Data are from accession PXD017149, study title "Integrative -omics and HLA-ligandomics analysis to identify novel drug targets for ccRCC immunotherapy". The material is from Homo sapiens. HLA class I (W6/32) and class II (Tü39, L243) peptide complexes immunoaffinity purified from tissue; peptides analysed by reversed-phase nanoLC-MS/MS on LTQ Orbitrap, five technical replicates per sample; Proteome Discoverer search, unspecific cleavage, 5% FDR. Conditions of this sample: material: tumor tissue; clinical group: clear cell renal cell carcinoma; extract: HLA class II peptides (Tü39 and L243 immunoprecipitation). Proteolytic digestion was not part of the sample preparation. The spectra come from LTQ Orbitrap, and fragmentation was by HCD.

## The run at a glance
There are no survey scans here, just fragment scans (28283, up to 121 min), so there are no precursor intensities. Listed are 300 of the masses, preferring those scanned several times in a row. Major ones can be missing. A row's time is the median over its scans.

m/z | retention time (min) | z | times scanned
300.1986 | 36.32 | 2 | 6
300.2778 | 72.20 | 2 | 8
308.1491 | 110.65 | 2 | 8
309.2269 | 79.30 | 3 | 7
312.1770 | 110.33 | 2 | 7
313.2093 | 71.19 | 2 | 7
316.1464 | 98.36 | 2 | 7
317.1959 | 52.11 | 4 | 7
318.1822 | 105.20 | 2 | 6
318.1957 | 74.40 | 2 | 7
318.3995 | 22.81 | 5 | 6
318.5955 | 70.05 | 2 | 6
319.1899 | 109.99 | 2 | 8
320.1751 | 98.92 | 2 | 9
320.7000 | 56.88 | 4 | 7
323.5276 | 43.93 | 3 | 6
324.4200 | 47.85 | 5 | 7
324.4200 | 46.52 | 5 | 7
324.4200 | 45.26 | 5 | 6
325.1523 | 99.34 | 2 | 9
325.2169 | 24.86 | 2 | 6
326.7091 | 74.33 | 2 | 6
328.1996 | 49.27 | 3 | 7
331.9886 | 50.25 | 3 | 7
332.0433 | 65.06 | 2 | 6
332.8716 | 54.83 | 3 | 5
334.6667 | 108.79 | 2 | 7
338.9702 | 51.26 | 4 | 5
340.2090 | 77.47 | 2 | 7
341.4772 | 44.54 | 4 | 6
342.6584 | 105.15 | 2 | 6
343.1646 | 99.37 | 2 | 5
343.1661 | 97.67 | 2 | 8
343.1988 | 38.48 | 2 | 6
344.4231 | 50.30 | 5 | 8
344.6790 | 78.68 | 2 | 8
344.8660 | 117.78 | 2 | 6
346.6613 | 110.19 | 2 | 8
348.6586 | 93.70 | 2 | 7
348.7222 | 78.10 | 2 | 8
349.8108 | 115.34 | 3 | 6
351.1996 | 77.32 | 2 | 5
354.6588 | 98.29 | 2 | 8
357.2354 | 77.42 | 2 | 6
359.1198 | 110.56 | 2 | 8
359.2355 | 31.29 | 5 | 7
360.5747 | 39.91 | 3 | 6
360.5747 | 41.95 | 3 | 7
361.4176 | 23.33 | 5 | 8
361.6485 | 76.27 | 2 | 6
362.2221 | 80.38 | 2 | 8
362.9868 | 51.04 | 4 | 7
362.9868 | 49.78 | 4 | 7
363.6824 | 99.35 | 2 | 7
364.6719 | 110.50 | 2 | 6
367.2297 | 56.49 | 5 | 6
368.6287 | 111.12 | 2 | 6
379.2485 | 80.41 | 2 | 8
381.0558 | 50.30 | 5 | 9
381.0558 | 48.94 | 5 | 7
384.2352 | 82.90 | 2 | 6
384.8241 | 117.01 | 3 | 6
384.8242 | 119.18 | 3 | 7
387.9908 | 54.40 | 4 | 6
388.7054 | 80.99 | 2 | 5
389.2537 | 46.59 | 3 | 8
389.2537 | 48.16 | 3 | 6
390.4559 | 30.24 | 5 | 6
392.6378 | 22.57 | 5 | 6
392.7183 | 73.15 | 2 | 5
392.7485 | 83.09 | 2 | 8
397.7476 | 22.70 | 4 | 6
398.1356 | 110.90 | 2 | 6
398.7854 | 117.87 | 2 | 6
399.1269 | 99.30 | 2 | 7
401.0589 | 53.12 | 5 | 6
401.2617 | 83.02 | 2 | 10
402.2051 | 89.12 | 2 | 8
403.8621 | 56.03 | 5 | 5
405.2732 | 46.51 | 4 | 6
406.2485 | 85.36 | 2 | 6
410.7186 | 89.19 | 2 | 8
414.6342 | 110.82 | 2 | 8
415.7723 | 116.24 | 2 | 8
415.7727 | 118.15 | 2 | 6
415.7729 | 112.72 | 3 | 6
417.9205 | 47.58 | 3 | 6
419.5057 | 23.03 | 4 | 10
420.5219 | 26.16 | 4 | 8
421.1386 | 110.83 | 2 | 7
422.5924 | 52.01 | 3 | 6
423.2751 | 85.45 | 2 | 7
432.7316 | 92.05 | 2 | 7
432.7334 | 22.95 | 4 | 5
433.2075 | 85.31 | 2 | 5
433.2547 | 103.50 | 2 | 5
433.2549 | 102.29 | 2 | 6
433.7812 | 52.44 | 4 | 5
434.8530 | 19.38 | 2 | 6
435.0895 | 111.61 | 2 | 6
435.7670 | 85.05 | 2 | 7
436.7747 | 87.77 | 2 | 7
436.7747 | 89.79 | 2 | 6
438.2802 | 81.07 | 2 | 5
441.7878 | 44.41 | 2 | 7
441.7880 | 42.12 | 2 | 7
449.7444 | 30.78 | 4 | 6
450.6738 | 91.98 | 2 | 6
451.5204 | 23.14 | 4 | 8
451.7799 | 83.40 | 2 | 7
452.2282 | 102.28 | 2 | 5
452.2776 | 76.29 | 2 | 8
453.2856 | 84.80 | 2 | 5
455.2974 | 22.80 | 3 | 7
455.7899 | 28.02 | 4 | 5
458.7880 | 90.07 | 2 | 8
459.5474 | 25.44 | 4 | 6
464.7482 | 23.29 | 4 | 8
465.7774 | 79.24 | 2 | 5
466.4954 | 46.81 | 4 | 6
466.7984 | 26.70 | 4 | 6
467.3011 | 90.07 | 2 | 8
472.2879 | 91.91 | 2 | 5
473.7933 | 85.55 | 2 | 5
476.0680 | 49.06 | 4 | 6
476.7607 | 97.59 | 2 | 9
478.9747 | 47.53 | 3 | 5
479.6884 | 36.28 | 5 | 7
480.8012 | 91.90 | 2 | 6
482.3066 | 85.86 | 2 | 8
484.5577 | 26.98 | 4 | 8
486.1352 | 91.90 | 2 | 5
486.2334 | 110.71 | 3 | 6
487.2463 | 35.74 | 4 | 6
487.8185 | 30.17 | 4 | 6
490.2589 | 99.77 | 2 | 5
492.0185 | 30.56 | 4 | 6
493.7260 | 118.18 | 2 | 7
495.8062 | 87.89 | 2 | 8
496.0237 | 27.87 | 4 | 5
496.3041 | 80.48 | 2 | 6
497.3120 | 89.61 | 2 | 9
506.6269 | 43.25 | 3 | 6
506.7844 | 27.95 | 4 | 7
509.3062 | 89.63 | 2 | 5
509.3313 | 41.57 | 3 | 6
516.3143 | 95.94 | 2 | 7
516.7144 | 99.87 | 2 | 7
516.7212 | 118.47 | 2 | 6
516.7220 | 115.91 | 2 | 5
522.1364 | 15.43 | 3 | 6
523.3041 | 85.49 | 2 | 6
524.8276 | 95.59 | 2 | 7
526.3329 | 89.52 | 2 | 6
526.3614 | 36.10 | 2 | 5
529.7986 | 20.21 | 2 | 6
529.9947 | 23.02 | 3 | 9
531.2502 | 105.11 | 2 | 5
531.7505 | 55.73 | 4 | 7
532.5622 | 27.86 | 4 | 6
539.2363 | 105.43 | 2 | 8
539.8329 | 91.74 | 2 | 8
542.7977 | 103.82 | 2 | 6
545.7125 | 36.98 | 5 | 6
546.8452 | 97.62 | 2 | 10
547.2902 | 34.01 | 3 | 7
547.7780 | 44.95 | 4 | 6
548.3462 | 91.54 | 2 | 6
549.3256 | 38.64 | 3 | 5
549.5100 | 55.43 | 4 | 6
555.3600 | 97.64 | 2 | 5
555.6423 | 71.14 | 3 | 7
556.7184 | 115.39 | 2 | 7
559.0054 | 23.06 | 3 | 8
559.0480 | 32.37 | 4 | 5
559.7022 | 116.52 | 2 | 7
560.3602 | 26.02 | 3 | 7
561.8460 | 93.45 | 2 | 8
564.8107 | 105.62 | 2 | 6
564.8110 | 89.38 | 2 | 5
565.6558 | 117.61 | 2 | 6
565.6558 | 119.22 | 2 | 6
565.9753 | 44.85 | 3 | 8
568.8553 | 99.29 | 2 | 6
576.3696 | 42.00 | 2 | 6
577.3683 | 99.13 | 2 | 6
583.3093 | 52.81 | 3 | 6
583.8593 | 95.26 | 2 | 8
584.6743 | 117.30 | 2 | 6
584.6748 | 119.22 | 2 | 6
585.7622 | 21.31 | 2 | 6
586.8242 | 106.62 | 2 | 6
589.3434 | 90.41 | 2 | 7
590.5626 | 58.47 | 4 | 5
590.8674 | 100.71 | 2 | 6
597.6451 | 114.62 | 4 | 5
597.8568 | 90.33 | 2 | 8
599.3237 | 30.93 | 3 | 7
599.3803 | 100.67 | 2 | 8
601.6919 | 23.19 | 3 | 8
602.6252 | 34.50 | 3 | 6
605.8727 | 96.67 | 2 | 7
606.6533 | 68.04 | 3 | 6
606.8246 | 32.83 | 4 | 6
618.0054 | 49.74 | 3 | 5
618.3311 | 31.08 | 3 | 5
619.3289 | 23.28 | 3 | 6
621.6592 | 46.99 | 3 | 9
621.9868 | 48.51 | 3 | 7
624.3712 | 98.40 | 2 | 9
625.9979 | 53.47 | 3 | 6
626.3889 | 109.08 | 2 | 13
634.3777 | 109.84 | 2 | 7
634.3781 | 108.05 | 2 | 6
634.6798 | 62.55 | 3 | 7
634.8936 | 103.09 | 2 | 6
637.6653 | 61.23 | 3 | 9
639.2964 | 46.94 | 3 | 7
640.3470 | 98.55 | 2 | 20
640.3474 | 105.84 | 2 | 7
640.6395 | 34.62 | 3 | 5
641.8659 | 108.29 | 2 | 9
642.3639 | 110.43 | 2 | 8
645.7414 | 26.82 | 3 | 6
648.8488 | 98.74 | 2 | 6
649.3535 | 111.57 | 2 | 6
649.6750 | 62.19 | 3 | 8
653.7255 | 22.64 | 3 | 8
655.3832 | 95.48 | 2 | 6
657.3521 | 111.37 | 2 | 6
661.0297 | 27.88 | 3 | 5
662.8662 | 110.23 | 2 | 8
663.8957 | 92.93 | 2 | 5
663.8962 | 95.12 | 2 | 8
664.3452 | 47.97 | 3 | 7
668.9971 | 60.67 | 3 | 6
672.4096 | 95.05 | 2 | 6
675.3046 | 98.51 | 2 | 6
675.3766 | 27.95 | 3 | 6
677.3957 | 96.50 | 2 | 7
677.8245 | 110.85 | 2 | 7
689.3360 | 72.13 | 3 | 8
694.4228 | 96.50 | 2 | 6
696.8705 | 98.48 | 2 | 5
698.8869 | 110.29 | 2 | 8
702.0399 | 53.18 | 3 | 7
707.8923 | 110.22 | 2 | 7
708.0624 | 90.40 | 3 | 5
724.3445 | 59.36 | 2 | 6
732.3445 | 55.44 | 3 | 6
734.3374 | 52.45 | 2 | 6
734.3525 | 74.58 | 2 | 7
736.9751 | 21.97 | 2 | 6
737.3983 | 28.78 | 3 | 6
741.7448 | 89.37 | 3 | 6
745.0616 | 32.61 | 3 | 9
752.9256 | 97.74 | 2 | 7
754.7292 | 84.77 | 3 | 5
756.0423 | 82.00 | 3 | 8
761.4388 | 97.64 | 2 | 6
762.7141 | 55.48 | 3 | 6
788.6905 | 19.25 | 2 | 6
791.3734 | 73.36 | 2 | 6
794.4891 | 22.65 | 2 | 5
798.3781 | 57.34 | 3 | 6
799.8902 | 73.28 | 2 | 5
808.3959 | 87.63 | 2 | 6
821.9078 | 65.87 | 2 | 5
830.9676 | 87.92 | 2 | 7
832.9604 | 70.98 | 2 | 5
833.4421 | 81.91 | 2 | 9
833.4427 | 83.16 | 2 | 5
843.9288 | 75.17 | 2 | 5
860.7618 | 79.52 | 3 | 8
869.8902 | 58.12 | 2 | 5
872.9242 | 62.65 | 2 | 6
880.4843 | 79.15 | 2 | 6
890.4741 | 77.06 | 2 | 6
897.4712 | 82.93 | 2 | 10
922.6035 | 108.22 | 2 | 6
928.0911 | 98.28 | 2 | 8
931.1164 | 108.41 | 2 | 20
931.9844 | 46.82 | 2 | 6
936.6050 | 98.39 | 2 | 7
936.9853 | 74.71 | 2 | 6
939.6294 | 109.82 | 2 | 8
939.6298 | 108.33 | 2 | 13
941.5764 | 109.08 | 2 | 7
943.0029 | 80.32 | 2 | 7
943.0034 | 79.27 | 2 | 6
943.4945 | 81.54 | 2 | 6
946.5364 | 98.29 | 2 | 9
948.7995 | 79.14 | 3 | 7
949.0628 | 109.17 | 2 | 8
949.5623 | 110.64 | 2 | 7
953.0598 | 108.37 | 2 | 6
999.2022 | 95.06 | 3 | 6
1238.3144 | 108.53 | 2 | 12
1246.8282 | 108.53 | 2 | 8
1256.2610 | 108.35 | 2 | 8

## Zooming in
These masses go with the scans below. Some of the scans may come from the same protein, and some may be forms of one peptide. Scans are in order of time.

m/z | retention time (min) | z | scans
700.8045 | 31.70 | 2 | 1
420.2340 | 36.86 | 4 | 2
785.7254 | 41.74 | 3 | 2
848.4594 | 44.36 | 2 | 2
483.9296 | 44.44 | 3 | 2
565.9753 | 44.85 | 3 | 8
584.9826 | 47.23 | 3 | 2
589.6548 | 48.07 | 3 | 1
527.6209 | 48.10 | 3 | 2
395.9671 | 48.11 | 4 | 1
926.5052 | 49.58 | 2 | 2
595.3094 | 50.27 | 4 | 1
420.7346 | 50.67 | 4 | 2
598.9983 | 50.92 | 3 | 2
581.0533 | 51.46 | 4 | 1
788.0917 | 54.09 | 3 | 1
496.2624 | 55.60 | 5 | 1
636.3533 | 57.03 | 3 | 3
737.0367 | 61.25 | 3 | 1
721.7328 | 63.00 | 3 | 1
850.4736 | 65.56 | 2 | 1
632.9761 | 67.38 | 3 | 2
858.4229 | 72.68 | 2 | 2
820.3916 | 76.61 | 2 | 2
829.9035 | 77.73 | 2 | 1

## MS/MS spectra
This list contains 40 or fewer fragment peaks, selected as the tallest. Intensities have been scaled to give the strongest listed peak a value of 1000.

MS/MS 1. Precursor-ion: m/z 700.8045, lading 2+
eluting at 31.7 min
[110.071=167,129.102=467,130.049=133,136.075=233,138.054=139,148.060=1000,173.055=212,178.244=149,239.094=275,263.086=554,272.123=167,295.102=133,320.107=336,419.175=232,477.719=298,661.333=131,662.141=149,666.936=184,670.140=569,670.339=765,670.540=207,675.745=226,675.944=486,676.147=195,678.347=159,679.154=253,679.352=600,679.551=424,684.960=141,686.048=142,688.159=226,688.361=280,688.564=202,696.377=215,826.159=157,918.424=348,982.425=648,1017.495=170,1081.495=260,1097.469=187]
Possible sequences:
* VGM[+15.9949]GQKDSYVGDE: high
Annotation: 148.06 = y1, 263.09 = y2, 320.11 = y3, 419.18 = y4, 1097.47 = y10, 982.43 = b9, 1081.50 = b10, 130.05 = y1-H2O, 918.42 = b9-CH4SO, 1017.50 = b10-CH4SO, 129.10 = a2, 272.12 = int VGD, 136.08 = immonium Y

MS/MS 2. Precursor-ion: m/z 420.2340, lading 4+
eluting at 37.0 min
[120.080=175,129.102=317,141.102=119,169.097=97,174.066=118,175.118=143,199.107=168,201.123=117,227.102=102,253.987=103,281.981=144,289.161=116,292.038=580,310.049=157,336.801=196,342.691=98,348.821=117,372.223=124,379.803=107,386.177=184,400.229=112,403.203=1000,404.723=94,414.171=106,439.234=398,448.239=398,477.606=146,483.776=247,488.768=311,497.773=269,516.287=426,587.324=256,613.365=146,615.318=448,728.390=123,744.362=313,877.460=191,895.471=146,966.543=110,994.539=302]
Possible sequences:
* LSHNRISSVPAINNR: very high
Annotation: 175.12 = y1, 289.16 = y2, 403.20 = y3, 516.29 = y4, 587.32 = y5, 342.69 = y6++, 201.12 = b2, 404.72 = b7++, 895.47 = b8, 448.24 = b8++, 994.54 = b9, 497.77 = b9++, 386.18 = y3-NH3, 877.46 = b8-H2O, 439.23 = b8-H2O++, 488.77 = b9-H2O++, 966.54 = a9, 141.10 = int PA-CO, 169.10 = int PA

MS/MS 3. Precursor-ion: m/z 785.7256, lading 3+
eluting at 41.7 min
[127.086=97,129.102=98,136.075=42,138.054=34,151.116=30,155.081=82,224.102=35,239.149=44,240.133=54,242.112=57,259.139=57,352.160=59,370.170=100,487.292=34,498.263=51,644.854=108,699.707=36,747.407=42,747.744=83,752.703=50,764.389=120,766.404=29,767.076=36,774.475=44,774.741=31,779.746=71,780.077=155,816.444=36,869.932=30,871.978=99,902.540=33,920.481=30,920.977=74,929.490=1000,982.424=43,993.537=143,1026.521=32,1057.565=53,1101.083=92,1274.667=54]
Possible sequences:
* VGM[+15.9949]GQKDSYVGDEAQSKRGILT: high
Annotation: 774.48 = y7, 902.54 = y8, 487.29 = y9++, 1274.67 = y12, 869.93 = y16++, 1026.52 = y19++, 752.70 = y21+++, 982.42 = b9, 240.13 = b3-CH4SO, 129.10 = a2, 764.39 = precursor-CH4SO+++, 136.08 = immonium Y

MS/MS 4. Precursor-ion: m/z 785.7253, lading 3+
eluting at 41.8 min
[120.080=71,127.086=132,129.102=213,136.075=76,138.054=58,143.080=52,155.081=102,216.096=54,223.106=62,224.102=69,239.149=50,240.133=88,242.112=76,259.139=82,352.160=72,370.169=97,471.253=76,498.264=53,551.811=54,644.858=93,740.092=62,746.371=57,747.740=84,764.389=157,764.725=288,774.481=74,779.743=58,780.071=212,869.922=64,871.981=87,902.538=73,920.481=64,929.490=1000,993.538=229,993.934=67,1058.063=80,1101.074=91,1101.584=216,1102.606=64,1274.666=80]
The same precursor as scan 3 and at about the same time. The peaks in common include scan 3's y7, y8, y12 and y16++.
Possible sequences:
* VGM[+15.9949]GQKDSYVGDEAQSKRGILT: low
Annotation: 774.48 = y7, 902.54 = y8, 1102.61 = y10, 551.81 = y10++, 1274.67 = y12, 869.92 = y16++, 240.13 = b3-CH4SO, 129.10 = a2, 764.39 = precursor-CH4SO+++, 136.08 = immonium Y, 764.73 = precursor-CH4SO+++ iso1

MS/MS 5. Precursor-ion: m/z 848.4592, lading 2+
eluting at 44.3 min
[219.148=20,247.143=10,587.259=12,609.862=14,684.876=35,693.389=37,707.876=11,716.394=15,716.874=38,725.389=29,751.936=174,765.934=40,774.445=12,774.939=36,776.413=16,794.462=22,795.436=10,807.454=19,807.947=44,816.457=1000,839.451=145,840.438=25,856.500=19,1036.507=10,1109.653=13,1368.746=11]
Possible sequences:
* VFPSIVGRPRHQGVM[+15.9949]: high
Annotation: 587.26 = y5, 725.39 = y13++, 247.14 = b2, 856.50 = b8, 1109.65 = b10, 716.39 = b13++, 765.93 = b14++, 776.41 = y7-CH4SO, 1036.51 = y9-NH3, 693.39 = y13-CH4SO++, 716.87 = y13-NH3++, 219.15 = a2, 816.46 = precursor-CH4SO++, 839.45 = precursor-H2O++

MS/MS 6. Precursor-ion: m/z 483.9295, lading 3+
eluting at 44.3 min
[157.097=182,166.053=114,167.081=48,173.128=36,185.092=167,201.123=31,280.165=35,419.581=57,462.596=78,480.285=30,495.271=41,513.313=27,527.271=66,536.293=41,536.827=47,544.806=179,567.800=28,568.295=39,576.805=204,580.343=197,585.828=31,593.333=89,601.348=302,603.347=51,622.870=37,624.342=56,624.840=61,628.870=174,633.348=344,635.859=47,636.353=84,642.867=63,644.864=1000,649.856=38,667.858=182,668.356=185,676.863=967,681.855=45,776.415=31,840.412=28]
Possible sequences:
* PSIVGRPRHQGVM[+15.9949]: very high
Annotation: 166.05 = y1, 840.41 = y7, 527.27 = y9++, 576.81 = y10++, 633.35 = y11++, 676.86 = y12++, 185.09 = b2, 593.33 = b11++, 642.87 = b12++, 201.12 = y2-CH4SO, 776.42 = y7-CH4SO, 495.27 = y9-CH4SO++, 544.81 = y10-CH4SO++, 568.30 = y10-NH3++, 601.35 = y11-CH4SO++, 624.84 = y11-NH3++, 644.86 = y12-CH4SO++, 667.86 = y12-H2O++, 668.36 = y12-NH3++, 167.08 = b2-H2O, 280.17 = b3-H2O, 157.10 = a2, 462.60 = precursor-CH4SO+++

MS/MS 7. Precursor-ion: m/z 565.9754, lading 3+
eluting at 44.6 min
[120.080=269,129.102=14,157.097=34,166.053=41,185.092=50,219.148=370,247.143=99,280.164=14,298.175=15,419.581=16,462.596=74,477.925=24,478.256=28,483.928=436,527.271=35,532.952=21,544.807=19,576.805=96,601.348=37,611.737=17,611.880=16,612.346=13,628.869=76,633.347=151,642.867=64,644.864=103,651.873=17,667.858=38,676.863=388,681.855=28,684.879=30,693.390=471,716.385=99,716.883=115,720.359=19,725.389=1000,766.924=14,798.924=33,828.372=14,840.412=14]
Compared with scan 6, this peptide measures about 246.14 Da heavier. Recurring here: that scan's y1, y7, y9++, y10++, y11++ and y12++.
Possible sequences:
* VFPSIVGRPRHQGVM[+15.9949]: very high
Annotation: 166.05 = y1, 840.41 = y7, 527.27 = y9++, 576.81 = y10++, 633.35 = y11++, 676.86 = y12++, 725.39 = y13++, 483.93 = y13+++, 798.92 = y14++, 532.95 = y14+++, 247.14 = b2, 544.81 = y10-CH4SO++, 601.35 = y11-CH4SO++, 644.86 = y12-CH4SO++, 667.86 = y12-H2O++, 693.39 = y13-CH4SO++, 716.39 = y13-H2O++, 716.88 = y13-NH3++, 766.92 = y14-CH4SO++, 219.15 = a2, 129.10 = int VG-CO, 157.10 = int VG, 185.09 = int PS, 280.16 = int PSI-H2O, 298.18 = int PSI, 120.08 = immonium F

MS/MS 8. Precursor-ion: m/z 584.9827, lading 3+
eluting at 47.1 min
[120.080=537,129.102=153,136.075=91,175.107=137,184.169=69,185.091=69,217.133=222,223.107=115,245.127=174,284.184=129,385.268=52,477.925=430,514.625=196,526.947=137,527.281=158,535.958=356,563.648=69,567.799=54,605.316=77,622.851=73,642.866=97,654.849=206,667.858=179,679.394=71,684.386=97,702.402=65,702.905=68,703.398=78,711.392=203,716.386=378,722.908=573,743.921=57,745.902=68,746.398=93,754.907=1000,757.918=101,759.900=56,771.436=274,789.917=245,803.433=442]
Possible sequences:
* FPSIVGRPRHQGVM[+15.9949]VG: high
Annotation: 175.11 = y2, 605.32 = y11++, 654.85 = y12++, 711.39 = y13++, 754.91 = y14++, 803.43 = y15++, 535.96 = y15+++, 245.13 = b2, 789.92 = b14++, 622.85 = y12-CH4SO++, 679.39 = y13-CH4SO++, 722.91 = y14-CH4SO++, 745.90 = y14-H2O++, 746.40 = y14-NH3++, 771.44 = y15-CH4SO++, 217.13 = a2, 563.65 = precursor-CH4SO+++, 185.09 = int PS, 120.08 = immonium F

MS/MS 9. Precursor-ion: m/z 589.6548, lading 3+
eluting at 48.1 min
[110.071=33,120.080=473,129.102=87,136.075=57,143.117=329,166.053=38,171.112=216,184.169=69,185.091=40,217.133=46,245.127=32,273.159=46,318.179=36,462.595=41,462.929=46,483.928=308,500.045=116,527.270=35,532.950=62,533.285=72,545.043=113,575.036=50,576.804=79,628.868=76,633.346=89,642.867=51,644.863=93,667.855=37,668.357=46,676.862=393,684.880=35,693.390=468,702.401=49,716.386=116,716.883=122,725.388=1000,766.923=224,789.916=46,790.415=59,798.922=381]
Relative to scan 7, this peptide measures about 71.04 Da heavier. The peaks in common include scan 7's y9++, y10++, y11++, y12++, y13++, y13+++, y14++ and y14+++. Moved by the same mass: that scan's b2 to 318.18 (b3 here).
Possible sequences:
* AVFPSIVGRPRHQGVM[+15.9949]: high
Annotation: 166.05 = y1, 527.27 = y9++, 576.80 = y10++, 633.35 = y11++, 676.86 = y12++, 725.39 = y13++, 483.93 = y13+++, 798.92 = y14++, 532.95 = y14+++, 171.11 = b2, 318.18 = b3, 644.86 = y12-CH4SO++, 667.86 = y12-H2O++, 693.39 = y13-CH4SO++, 716.39 = y13-H2O++, 766.92 = y14-CH4SO++, 789.92 = y14-H2O++, 790.42 = y14-NH3++, 143.12 = a2, 185.09 = int PS, 217.13 = int FP-CO, 245.13 = int FP, 110.07 = immonium H, 120.08 = immonium F, 533.29 = y14+++ iso1, 668.36 = y12-H2O++ iso1, 716.88 = y13-H2O++ iso1

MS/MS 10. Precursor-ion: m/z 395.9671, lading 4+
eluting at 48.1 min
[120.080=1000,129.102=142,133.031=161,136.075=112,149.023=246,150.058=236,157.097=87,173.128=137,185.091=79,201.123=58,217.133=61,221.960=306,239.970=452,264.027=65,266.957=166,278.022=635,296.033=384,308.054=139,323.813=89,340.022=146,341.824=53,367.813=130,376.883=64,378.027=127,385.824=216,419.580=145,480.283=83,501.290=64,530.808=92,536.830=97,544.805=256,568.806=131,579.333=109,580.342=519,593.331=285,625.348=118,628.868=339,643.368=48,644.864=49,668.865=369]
Against scan 8, the neutral mass is about 172.09 Da lighter. Shifted by that mass, divided by the ion's charge: that scan's y12++ to 568.81 (y10++ here), y13++ to 625.35 (y11++ here), y14++ to 668.87 (y12++ here).
Possible sequences:
* FPSIVGRPRHQGVM: high
Annotation: 150.06 = y1, 568.81 = y10++, 625.35 = y11++, 668.87 = y12++, 217.13 = a2, 120.08 = immonium F

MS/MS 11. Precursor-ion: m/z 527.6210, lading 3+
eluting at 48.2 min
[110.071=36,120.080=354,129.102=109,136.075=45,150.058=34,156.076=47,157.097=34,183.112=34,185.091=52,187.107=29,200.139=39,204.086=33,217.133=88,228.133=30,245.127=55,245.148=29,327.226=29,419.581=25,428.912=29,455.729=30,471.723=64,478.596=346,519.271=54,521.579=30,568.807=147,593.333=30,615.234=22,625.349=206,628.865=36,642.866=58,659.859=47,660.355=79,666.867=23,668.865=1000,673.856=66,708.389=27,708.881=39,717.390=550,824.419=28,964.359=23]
The same neutral mass as scan 10, in a different charge state and at about the same time. Shared peaks include that scan's y1, y10++, y11++ and y12++.
Possible sequences:
* FPSIVGRPRHQGVM: very high
Annotation: 150.06 = y1, 824.42 = y7, 519.27 = y9++, 568.81 = y10++, 625.35 = y11++, 668.87 = y12++, 717.39 = y13++, 478.60 = y13+++, 245.13 = b2, 666.87 = b12++, 659.86 = y12-H2O++, 660.36 = y12-NH3++, 708.39 = y13-H2O++, 708.88 = y13-NH3++, 217.13 = a2, 129.10 = int VG-CO, 157.10 = int VG, 185.09 = int PS, 110.07 = immonium H, 120.08 = immonium F

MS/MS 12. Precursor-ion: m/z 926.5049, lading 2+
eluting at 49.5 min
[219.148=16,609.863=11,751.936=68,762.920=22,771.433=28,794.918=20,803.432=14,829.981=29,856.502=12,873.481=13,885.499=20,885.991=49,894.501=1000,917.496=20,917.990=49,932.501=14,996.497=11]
Possible sequences:
* VFPSIVGRPRHQGVM[+15.9949]VG: low
Annotation: 996.50 = y9, 803.43 = y15++, 856.50 = b8, 932.50 = y9-CH4SO, 771.43 = y15-CH4SO++, 794.92 = y15-NH3++, 219.15 = a2, 894.50 = precursor-CH4SO++, 917.50 = precursor-H2O++, 917.99 = precursor-NH3++

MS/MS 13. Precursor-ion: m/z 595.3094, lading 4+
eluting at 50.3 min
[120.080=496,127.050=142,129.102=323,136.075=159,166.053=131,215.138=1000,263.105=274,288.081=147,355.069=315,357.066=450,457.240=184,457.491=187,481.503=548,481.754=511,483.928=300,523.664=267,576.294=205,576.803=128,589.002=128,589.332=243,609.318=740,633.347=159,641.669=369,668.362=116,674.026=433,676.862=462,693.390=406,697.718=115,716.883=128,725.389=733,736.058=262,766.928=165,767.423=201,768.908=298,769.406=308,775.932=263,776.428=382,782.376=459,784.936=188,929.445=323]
Relative to scan 9, the neutral mass is about 611.27 Da heavier. The peaks in common include that scan's y1, y10++, y11++, y12++, y13++ and y13+++. Moved by the same mass: scan 9's b2 to 782.38 (b8 here), b3 to 929.45 (b9 here).
Possible sequences:
* GDDAPRAVFPSIVGRPRHQGVM[+15.9949]: high
Annotation: 166.05 = y1, 576.80 = y10++, 633.35 = y11++, 676.86 = y12++, 725.39 = y13++, 483.93 = y13+++, 697.72 = y19+++, 736.06 = y20+++, 288.08 = b3, 782.38 = b8, 929.45 = b9, 693.39 = y13-CH4SO++, 576.29 = int PRHQG, 120.08 = immonium F

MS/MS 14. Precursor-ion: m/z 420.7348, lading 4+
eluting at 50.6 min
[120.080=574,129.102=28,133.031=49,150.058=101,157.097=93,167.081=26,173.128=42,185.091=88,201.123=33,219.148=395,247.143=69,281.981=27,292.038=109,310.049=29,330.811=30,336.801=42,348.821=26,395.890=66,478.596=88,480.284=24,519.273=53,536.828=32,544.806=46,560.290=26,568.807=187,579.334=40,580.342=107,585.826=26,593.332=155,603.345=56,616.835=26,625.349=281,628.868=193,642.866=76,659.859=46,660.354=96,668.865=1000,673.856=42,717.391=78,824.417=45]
Relative to scan 7, the neutral mass is about 15.99 Da lighter. Shared peaks include scan 7's b2. Shifted by that mass, divided by the ion's charge: that scan's y1 to 150.06, y7 to 824.42, y9++ to 519.27, y10++ to 568.81, y11++ to 625.35.
Possible sequences:
* VFPSIVGRPRHQGVM: very high
Annotation: 150.06 = y1, 824.42 = y7, 519.27 = y9++, 568.81 = y10++, 625.35 = y11++, 668.87 = y12++, 717.39 = y13++, 478.60 = y13+++, 247.14 = b2, 560.29 = y10-NH3++, 616.84 = y11-NH3++, 659.86 = y12-H2O++, 660.35 = y12-NH3++, 219.15 = a2, 129.10 = int VG-CO, 157.10 = int VG, 167.08 = int PS-H2O, 173.13 = int SI-CO, 185.09 = int PS, 201.12 = int SI, 120.08 = immonium F

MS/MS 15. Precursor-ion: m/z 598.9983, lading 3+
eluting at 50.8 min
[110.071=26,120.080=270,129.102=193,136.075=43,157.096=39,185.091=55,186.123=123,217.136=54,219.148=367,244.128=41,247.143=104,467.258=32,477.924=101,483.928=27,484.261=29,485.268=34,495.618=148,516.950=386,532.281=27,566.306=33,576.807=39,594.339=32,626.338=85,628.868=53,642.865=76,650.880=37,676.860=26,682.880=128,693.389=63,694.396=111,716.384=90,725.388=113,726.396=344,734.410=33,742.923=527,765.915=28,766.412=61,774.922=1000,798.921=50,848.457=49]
Compared with scan 7, the neutral mass is about 99.07 Da heavier. Recurring here: scan 7's b2. Moved by the same mass, divided by the ion's charge: that scan's y9++ to 576.81 (y10++ here), y10++ to 626.34 (y11++ here), y11++ to 682.88 (y12++ here), y12++ to 726.40 (y13++ here), y13++ to 774.92 (y14++ here).
Possible sequences:
* VFPSIVGRPRHQGVM[+15.9949]V: high
Annotation: 576.81 = y10++, 626.34 = y11++, 682.88 = y12++, 726.40 = y13++, 774.92 = y14++, 516.95 = y14+++, 848.46 = y15++, 247.14 = b2, 485.27 = y5-CH4SO, 594.34 = y11-CH4SO++, 650.88 = y12-CH4SO++, 694.40 = y13-CH4SO++, 742.92 = y14-CH4SO++, 765.92 = y14-H2O++, 766.41 = y14-NH3++, 219.15 = a2, 129.10 = int VG-CO, 157.10 = int VG, 185.09 = int PS, 110.07 = immonium H, 120.08 = immonium F

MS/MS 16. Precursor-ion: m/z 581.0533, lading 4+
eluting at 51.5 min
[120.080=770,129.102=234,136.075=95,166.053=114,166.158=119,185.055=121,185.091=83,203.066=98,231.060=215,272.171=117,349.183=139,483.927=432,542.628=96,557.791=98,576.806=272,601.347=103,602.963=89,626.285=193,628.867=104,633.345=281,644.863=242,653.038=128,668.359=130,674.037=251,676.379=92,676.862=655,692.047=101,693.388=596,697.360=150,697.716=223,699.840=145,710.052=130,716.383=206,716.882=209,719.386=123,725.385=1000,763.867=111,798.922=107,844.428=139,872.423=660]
Against scan 13, the neutral mass is about 57.02 Da lighter. The peaks in common include that scan's y1, y10++, y11++, y12++, y13++, y13+++ and y19+++. Shifted by that mass: scan 13's b3 to 231.06 (b2 here), b9 to 872.42 (b8 here).
Possible sequences:
* DDAPRAVFPSIVGRPRHQGVM[+15.9949]: high
Annotation: 166.05 = y1, 576.81 = y10++, 633.35 = y11++, 676.86 = y12++, 725.39 = y13++, 483.93 = y13+++, 798.92 = y14++, 674.04 = y18+++, 697.72 = y19+++, 231.06 = b2, 626.29 = b6, 872.42 = b8, 719.39 = b20+++, 601.35 = y11-CH4SO++, 644.86 = y12-CH4SO++, 693.39 = y13-CH4SO++, 716.38 = y13-H2O++, 203.07 = a2, 844.43 = a8, 185.09 = int PS, 120.08 = immonium F, 716.88 = y13-H2O++ iso1

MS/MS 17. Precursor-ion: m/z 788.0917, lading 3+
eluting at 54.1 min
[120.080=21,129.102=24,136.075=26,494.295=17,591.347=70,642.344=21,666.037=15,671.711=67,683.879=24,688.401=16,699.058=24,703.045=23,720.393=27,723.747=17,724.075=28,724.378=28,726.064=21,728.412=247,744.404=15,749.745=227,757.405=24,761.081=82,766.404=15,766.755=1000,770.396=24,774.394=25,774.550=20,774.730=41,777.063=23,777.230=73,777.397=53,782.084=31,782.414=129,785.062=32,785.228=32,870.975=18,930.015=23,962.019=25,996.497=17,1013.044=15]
Possible sequences:
* DAPRAVFPSIVGRPRHQGVM[+15.9949]VG: low
Annotation: 996.50 = y9, 962.02 = y18++, 726.06 = y20+++, 749.75 = y21+++, 757.41 = b7, 683.88 = b13++, 766.76 = precursor-CH4SO+++, 782.08 = precursor-H2O+++, 782.41 = precursor-NH3+++, 120.08 = immonium F

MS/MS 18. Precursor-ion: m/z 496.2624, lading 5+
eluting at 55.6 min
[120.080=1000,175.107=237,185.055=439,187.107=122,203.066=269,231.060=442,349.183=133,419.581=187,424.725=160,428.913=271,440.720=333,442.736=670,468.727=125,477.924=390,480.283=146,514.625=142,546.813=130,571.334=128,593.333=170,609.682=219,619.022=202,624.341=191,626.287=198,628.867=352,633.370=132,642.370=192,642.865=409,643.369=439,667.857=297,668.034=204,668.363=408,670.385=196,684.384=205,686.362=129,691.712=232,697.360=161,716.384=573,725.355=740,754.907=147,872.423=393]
Relative to scan 16, the neutral mass is about 156.09 Da heavier. Shared peaks include scan 16's b2, b6 and b8. Moved by the same mass, divided by the ion's charge: that scan's y12++ to 754.91 (y14++ here).
Possible sequences:
* DDAPRAVFPSIVGRPRHQGVM[+15.9949]VG: high
Annotation: 175.11 = y2, 754.91 = y14++, 231.06 = b2, 626.29 = b6, 725.36 = b7, 872.42 = b8, 686.36 = b19+++, 203.07 = a2, 697.36 = a7, 571.33 = int PRAVF, 120.08 = immonium F

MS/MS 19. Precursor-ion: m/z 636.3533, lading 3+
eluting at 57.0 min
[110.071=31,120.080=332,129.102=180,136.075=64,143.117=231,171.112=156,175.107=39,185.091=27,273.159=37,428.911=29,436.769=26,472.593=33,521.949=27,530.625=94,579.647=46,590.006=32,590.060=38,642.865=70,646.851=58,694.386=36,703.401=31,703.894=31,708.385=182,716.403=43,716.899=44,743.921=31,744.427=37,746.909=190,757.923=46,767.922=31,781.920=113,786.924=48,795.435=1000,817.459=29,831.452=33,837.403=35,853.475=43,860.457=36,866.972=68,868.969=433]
Compared with scan 9, this peptide measures about 140.10 Da heavier. Recurring here: scan 9's b2. Moved by the same mass, divided by the ion's charge: that scan's y10++ to 646.85 (y12++ here), y12++ to 746.91 (y14++ here), y13++ to 795.44 (y15++ here), y13+++ to 530.63 (y15+++ here), y14++ to 868.97 (y16++ here).
Possible sequences:
* AVFPSIVGRPRHQGVMVG: high
Annotation: 175.11 = y2, 646.85 = y12++, 746.91 = y14++, 795.44 = y15++, 530.63 = y15+++, 868.97 = y16++, 579.65 = y16+++, 171.11 = b2, 866.97 = b16++, 786.92 = y15-NH3++, 860.46 = y16-NH3++, 143.12 = a2, 185.09 = int PS, 110.07 = immonium H, 120.08 = immonium F

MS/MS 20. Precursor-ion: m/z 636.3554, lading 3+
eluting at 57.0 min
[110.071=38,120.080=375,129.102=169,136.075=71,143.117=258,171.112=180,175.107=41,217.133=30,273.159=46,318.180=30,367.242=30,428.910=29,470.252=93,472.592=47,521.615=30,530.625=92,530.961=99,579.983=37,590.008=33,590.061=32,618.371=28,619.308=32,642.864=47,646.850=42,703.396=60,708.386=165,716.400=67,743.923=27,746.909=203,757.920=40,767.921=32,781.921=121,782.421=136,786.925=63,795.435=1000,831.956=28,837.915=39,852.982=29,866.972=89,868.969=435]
The same precursor as scan 19 and at about the same time. Shared peaks include scan 19's b2, b16++, y2, y12++, y14++, y15++, y15+++ and y16++.
Possible sequences:
* AVFPSIVGRPRHQGVMVG: high
Annotation: 175.11 = y2, 646.85 = y12++, 703.40 = y13++, 746.91 = y14++, 795.44 = y15++, 530.63 = y15+++, 868.97 = y16++, 171.11 = b2, 318.18 = b3, 866.97 = b16++, 786.93 = y15-NH3++, 143.12 = a2, 110.07 = immonium H, 120.08 = immonium F, 530.96 = y15+++ iso1

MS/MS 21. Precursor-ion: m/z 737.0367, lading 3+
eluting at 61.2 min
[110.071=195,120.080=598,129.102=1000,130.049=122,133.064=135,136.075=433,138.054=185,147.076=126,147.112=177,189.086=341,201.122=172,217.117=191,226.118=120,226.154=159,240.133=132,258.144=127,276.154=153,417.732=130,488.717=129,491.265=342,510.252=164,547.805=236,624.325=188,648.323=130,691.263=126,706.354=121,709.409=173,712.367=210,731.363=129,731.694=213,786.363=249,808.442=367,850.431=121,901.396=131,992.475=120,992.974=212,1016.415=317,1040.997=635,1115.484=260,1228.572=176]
Possible sequences:
* KPSERHVFIVDDFESFEK: very high
Annotation: 147.11 = y1, 276.15 = y2, 510.25 = y4, 786.36 = y6, 901.40 = y7, 1016.42 = y8, 1115.48 = y9, 1228.57 = y10, 992.48 = y16++, 1041.00 = y17++, 226.15 = b2, 417.73 = b7++, 491.27 = b8++, 547.81 = b9++, 712.37 = b12++, 129.10 = y1-H2O, 258.14 = y2-H2O, 731.36 = precursor-NH3+++, 110.07 = immonium H, 120.08 = immonium F, 731.69 = precursor-NH3+++ iso1, 992.97 = y16++ iso1

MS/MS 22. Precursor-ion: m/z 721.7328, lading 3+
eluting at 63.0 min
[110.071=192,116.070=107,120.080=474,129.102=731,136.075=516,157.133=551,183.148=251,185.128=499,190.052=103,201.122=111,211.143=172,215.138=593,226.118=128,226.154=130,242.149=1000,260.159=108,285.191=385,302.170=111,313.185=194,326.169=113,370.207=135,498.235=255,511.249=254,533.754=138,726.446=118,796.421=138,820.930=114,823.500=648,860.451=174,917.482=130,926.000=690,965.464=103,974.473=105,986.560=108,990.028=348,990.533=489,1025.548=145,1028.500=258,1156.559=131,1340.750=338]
Possible sequences:
* LAGAPLDNAPKEYPPKIQQL: very high
Annotation: 260.16 = y2, 726.45 = y6, 823.50 = y7, 986.56 = y8, 1340.75 = y11, 820.93 = y14++, 926.00 = y16++, 990.03 = y18++, 1025.55 = y19++, 185.13 = b2, 242.15 = b3, 313.19 = b4, 370.21 = y3-H2O, 917.48 = y16-NH3++, 157.13 = a2, 285.19 = a4, 183.15 = int PL-CO, 211.14 = int PL, 226.12 = int GAP, 226.15 = int PK, 326.17 = int PLD, 511.25 = int PLDNA, 136.08 = immonium Y, 990.53 = y18++ iso1

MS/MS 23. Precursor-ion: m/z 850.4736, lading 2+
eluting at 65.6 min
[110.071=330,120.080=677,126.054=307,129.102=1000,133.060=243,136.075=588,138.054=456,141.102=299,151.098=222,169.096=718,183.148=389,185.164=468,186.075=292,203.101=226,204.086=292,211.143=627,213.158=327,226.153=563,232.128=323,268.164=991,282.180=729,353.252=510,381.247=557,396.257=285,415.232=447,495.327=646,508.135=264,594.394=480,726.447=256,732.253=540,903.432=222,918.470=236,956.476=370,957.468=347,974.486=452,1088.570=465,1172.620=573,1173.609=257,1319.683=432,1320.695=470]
Possible sequences:
* IPAVFSGNTSPKVAVVN: high
Annotation: 133.06 = y1, 232.13 = y2, 726.45 = y7, 1172.62 = y12, 1319.68 = y13, 211.14 = b2, 282.18 = b3, 381.25 = b4, 974.49 = b10, 956.48 = b10-H2O, 957.47 = b10-NH3, 183.15 = a2, 353.25 = a4, 268.16 = int PAV, 396.26 = int PKVA, 415.23 = int PAVF, 495.33 = int PKVAV, 594.39 = int PKVAVV, 120.08 = immonium F, 1320.70 = y13 iso1

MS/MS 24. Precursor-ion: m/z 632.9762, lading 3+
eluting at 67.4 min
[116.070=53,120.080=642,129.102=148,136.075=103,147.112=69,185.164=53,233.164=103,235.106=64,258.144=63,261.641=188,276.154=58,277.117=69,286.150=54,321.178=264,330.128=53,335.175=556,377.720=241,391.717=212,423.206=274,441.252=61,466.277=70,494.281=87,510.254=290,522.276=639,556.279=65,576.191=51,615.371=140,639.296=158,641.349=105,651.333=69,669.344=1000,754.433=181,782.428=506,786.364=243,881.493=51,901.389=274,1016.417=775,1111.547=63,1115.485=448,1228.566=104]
Relative to scan 21, this peptide measures about 312.18 Da lighter. Shared peaks include that scan's y1, y2, y4, y6, y7, y8, y9 and y10. Moved by the same mass, divided by the ion's charge: that scan's b7++ to 261.64 (b4++ here), b8++ to 335.18 (b5++ here), b9++ to 391.72 (b6++ here), b12++ to 556.28 (b9++ here).
Possible sequences:
* ERHVFIVDDFESFEK: very high
Annotation: 147.11 = y1, 276.15 = y2, 510.25 = y4, 639.30 = y5, 786.36 = y6, 901.39 = y7, 1016.42 = y8, 1115.49 = y9, 1228.57 = y10, 286.15 = b2, 423.21 = b3, 522.28 = b4, 261.64 = b4++, 669.34 = b5, 335.18 = b5++, 782.43 = b6, 391.72 = b6++, 881.49 = b7, 441.25 = b7++, 1111.55 = b9, 556.28 = b9++, 129.10 = y1-H2O, 258.14 = y2-H2O, 651.33 = b5-H2O, 494.28 = a4, 641.35 = a5, 754.43 = a6, 235.11 = int SF, 277.12 = int FE, 330.13 = int VDD, 120.08 = immonium F

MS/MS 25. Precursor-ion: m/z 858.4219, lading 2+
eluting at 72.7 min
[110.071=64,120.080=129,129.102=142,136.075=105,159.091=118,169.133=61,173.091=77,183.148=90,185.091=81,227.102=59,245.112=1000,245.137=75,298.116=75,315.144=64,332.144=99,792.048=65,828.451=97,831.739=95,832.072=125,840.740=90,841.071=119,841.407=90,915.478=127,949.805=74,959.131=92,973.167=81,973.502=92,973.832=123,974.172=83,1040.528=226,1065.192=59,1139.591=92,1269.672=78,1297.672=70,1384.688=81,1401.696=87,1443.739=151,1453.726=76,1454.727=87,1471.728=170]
Possible sequences:
* WQPRFLPDVSASSPE: very high
Annotation: 245.11 = y2, 332.14 = y3, 1401.70 = y13, 315.14 = b2, 828.45 = b6, 1040.53 = b8, 1139.59 = b9, 1297.67 = b11, 1384.69 = b12, 1471.73 = b13, 227.10 = y2-H2O, 298.12 = b2-NH3, 1453.73 = b13-H2O, 1269.67 = a11, 1443.74 = a13, 185.09 = int SP, 120.08 = immonium F, 159.09 = immonium W, 1454.73 = b13-H2O iso1

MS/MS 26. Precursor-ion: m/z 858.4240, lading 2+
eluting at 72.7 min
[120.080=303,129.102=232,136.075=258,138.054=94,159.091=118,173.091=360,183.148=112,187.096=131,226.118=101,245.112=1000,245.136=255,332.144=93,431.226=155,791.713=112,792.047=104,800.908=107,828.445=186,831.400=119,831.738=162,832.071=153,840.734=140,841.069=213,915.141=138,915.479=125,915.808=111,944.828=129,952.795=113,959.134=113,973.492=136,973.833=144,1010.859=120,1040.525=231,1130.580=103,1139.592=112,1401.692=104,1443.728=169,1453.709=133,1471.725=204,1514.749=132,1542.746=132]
The same precursor as scan 25 and at about the same time. Shared peaks include that scan's b6, b8, b9, b13, y2, y3 and y13.
Possible sequences:
* WQPRFLPDVSASSPE: high
Annotation: 245.11 = y2, 332.14 = y3, 1401.69 = y13, 828.45 = b6, 1040.53 = b8, 1139.59 = b9, 1471.73 = b13, 1453.71 = b13-H2O, 1443.73 = a13, 120.08 = immonium F, 159.09 = immonium W

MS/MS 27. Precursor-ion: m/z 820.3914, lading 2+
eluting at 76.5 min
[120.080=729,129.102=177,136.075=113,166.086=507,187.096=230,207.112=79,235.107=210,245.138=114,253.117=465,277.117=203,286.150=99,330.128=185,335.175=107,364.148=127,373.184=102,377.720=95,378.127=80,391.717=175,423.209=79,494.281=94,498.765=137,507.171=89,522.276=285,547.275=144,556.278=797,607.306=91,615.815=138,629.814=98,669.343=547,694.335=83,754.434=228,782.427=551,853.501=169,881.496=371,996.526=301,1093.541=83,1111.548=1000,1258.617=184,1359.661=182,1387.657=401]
Relative to scan 24, the neutral mass is about 257.14 Da lighter. Recurring here: that scan's b3, b4, b5, b6, b6++, b7, b9 and b9++. Shifted by that mass: scan 24's y4 to 253.12 (y2 here).
Possible sequences:
* ERHVFIVDDFESF: very high
Annotation: 166.09 = y1, 253.12 = y2, 286.15 = b2, 423.21 = b3, 522.28 = b4, 669.34 = b5, 782.43 = b6, 391.72 = b6++, 881.50 = b7, 996.53 = b8, 498.77 = b8++, 1111.55 = b9, 556.28 = b9++, 1258.62 = b10, 629.81 = b10++, 1387.66 = b11, 694.34 = b11++, 235.11 = y2-H2O, 364.15 = y3-H2O, 1093.54 = b9-H2O, 547.28 = b9-H2O++, 494.28 = a4, 754.43 = a6, 853.50 = a7, 1359.66 = a11, 277.12 = int FE, 330.13 = int VDD, 378.13 = int DDF, 507.17 = int DDFE, 120.08 = immonium F

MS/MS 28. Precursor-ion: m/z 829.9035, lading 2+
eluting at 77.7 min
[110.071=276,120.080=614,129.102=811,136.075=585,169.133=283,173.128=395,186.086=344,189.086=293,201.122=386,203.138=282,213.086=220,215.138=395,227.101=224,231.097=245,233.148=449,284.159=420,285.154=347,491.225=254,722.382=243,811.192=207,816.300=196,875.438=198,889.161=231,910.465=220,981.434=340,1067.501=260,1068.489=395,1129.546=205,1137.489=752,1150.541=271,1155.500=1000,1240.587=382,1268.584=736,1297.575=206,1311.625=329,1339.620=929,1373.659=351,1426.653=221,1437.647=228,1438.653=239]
Possible sequences:
* [-17.0265]-QPPEFRNESSLASTL: high
Annotation: 233.15 = y2, 981.43 = b8, 491.23 = b8++, 1155.50 = b10, 1268.58 = b11, 1339.62 = b12, 1426.65 = b13, 215.14 = y2-H2O, 1137.49 = b10-H2O, 1240.59 = a11, 1311.63 = a12, 173.13 = int SL-CO, 189.09 = int ST, 201.12 = int SL, 227.10 = int PE, 120.08 = immonium F

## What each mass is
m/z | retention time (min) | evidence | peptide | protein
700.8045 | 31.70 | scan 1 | VGM[+15.9949]GQKDSYVGDE | ACTG1 (or a close relative)
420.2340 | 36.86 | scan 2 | LSHNRISSVPAINNR | PRELP
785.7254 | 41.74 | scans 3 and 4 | VGM[+15.9949]GQKDSYVGDEAQSKRGILT | ACTG1 (or a close relative)
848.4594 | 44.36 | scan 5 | VFPSIVGRPRHQGVM[+15.9949] | ACTG1 (or a close relative)
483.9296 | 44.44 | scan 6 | PSIVGRPRHQGVM[+15.9949] | ACTG1 (or a close relative)
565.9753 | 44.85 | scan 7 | VFPSIVGRPRHQGVM[+15.9949] | ACTG1 (or a close relative)
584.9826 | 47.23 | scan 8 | FPSIVGRPRHQGVM[+15.9949]VG | ACTG1 (or a close relative)
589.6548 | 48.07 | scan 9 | AVFPSIVGRPRHQGVM[+15.9949] | ACTG1 (or a close relative)
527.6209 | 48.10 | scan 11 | FPSIVGRPRHQGVM | ACTG1 (or a close relative)
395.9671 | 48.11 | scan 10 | FPSIVGRPRHQGVM | ACTG1 (or a close relative)
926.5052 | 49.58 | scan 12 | VFPSIVGRPRHQGVM[+15.9949]VG (uncertain) | ACTG1 (or a close relative), if the peptide is right
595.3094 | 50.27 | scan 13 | GDDAPRAVFPSIVGRPRHQGVM[+15.9949] | ACTG1 (or a close relative)
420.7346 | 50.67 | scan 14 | VFPSIVGRPRHQGVM | ACTG1 (or a close relative)
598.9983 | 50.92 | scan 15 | VFPSIVGRPRHQGVM[+15.9949]V | ACTG1 (or a close relative)
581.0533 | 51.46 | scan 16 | DDAPRAVFPSIVGRPRHQGVM[+15.9949] | ACTG1 (or a close relative)
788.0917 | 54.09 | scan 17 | DAPRAVFPSIVGRPRHQGVM[+15.9949]VG (uncertain) | ACTG1 (or a close relative), if the peptide is right
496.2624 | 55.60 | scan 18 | DDAPRAVFPSIVGRPRHQGVM[+15.9949]VG | ACTG1 (or a close relative)
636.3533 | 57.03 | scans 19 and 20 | AVFPSIVGRPRHQGVMVG | ACTG1 (or a close relative)
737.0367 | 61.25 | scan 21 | KPSERHVFIVDDFESFEK | COL12A1
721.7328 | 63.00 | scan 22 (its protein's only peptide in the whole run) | LAGAPLDNAPKEYPPKIQQL | MRPL12 (rests on one peptide)
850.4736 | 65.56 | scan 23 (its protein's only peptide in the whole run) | IPAVFSGNTSPKVAVVN | RAPH1 (rests on one peptide)
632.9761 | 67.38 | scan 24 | ERHVFIVDDFESFEK | COL12A1
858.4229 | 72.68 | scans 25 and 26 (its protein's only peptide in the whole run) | WQPRFLPDVSASSPE | RETREG2 (rests on one peptide)
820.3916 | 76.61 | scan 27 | ERHVFIVDDFESF | COL12A1
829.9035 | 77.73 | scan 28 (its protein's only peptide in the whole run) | [-17.0265]-QPPEFRNESSLASTL | VMA21 (rests on one peptide)

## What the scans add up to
- Scans 1, 3, 5, 6, 7, 8, 9, 10, 11, 13, 14, 15, 16, 18, 19 and 20: 12 peptides of Actin, cytoplasmic 2 (ACTG1, P63261). These scans cover residues 23-66 of its 375 residues. Each could also come from a close relative. Scans 4, 12 and 17 may belong here too.
- Scans 21, 24 and 27: 3 peptides of Collagen alpha-1(XII) chain (COL12A1, Q99715). These scans cover residues 2474-2491 of its 3063 residues.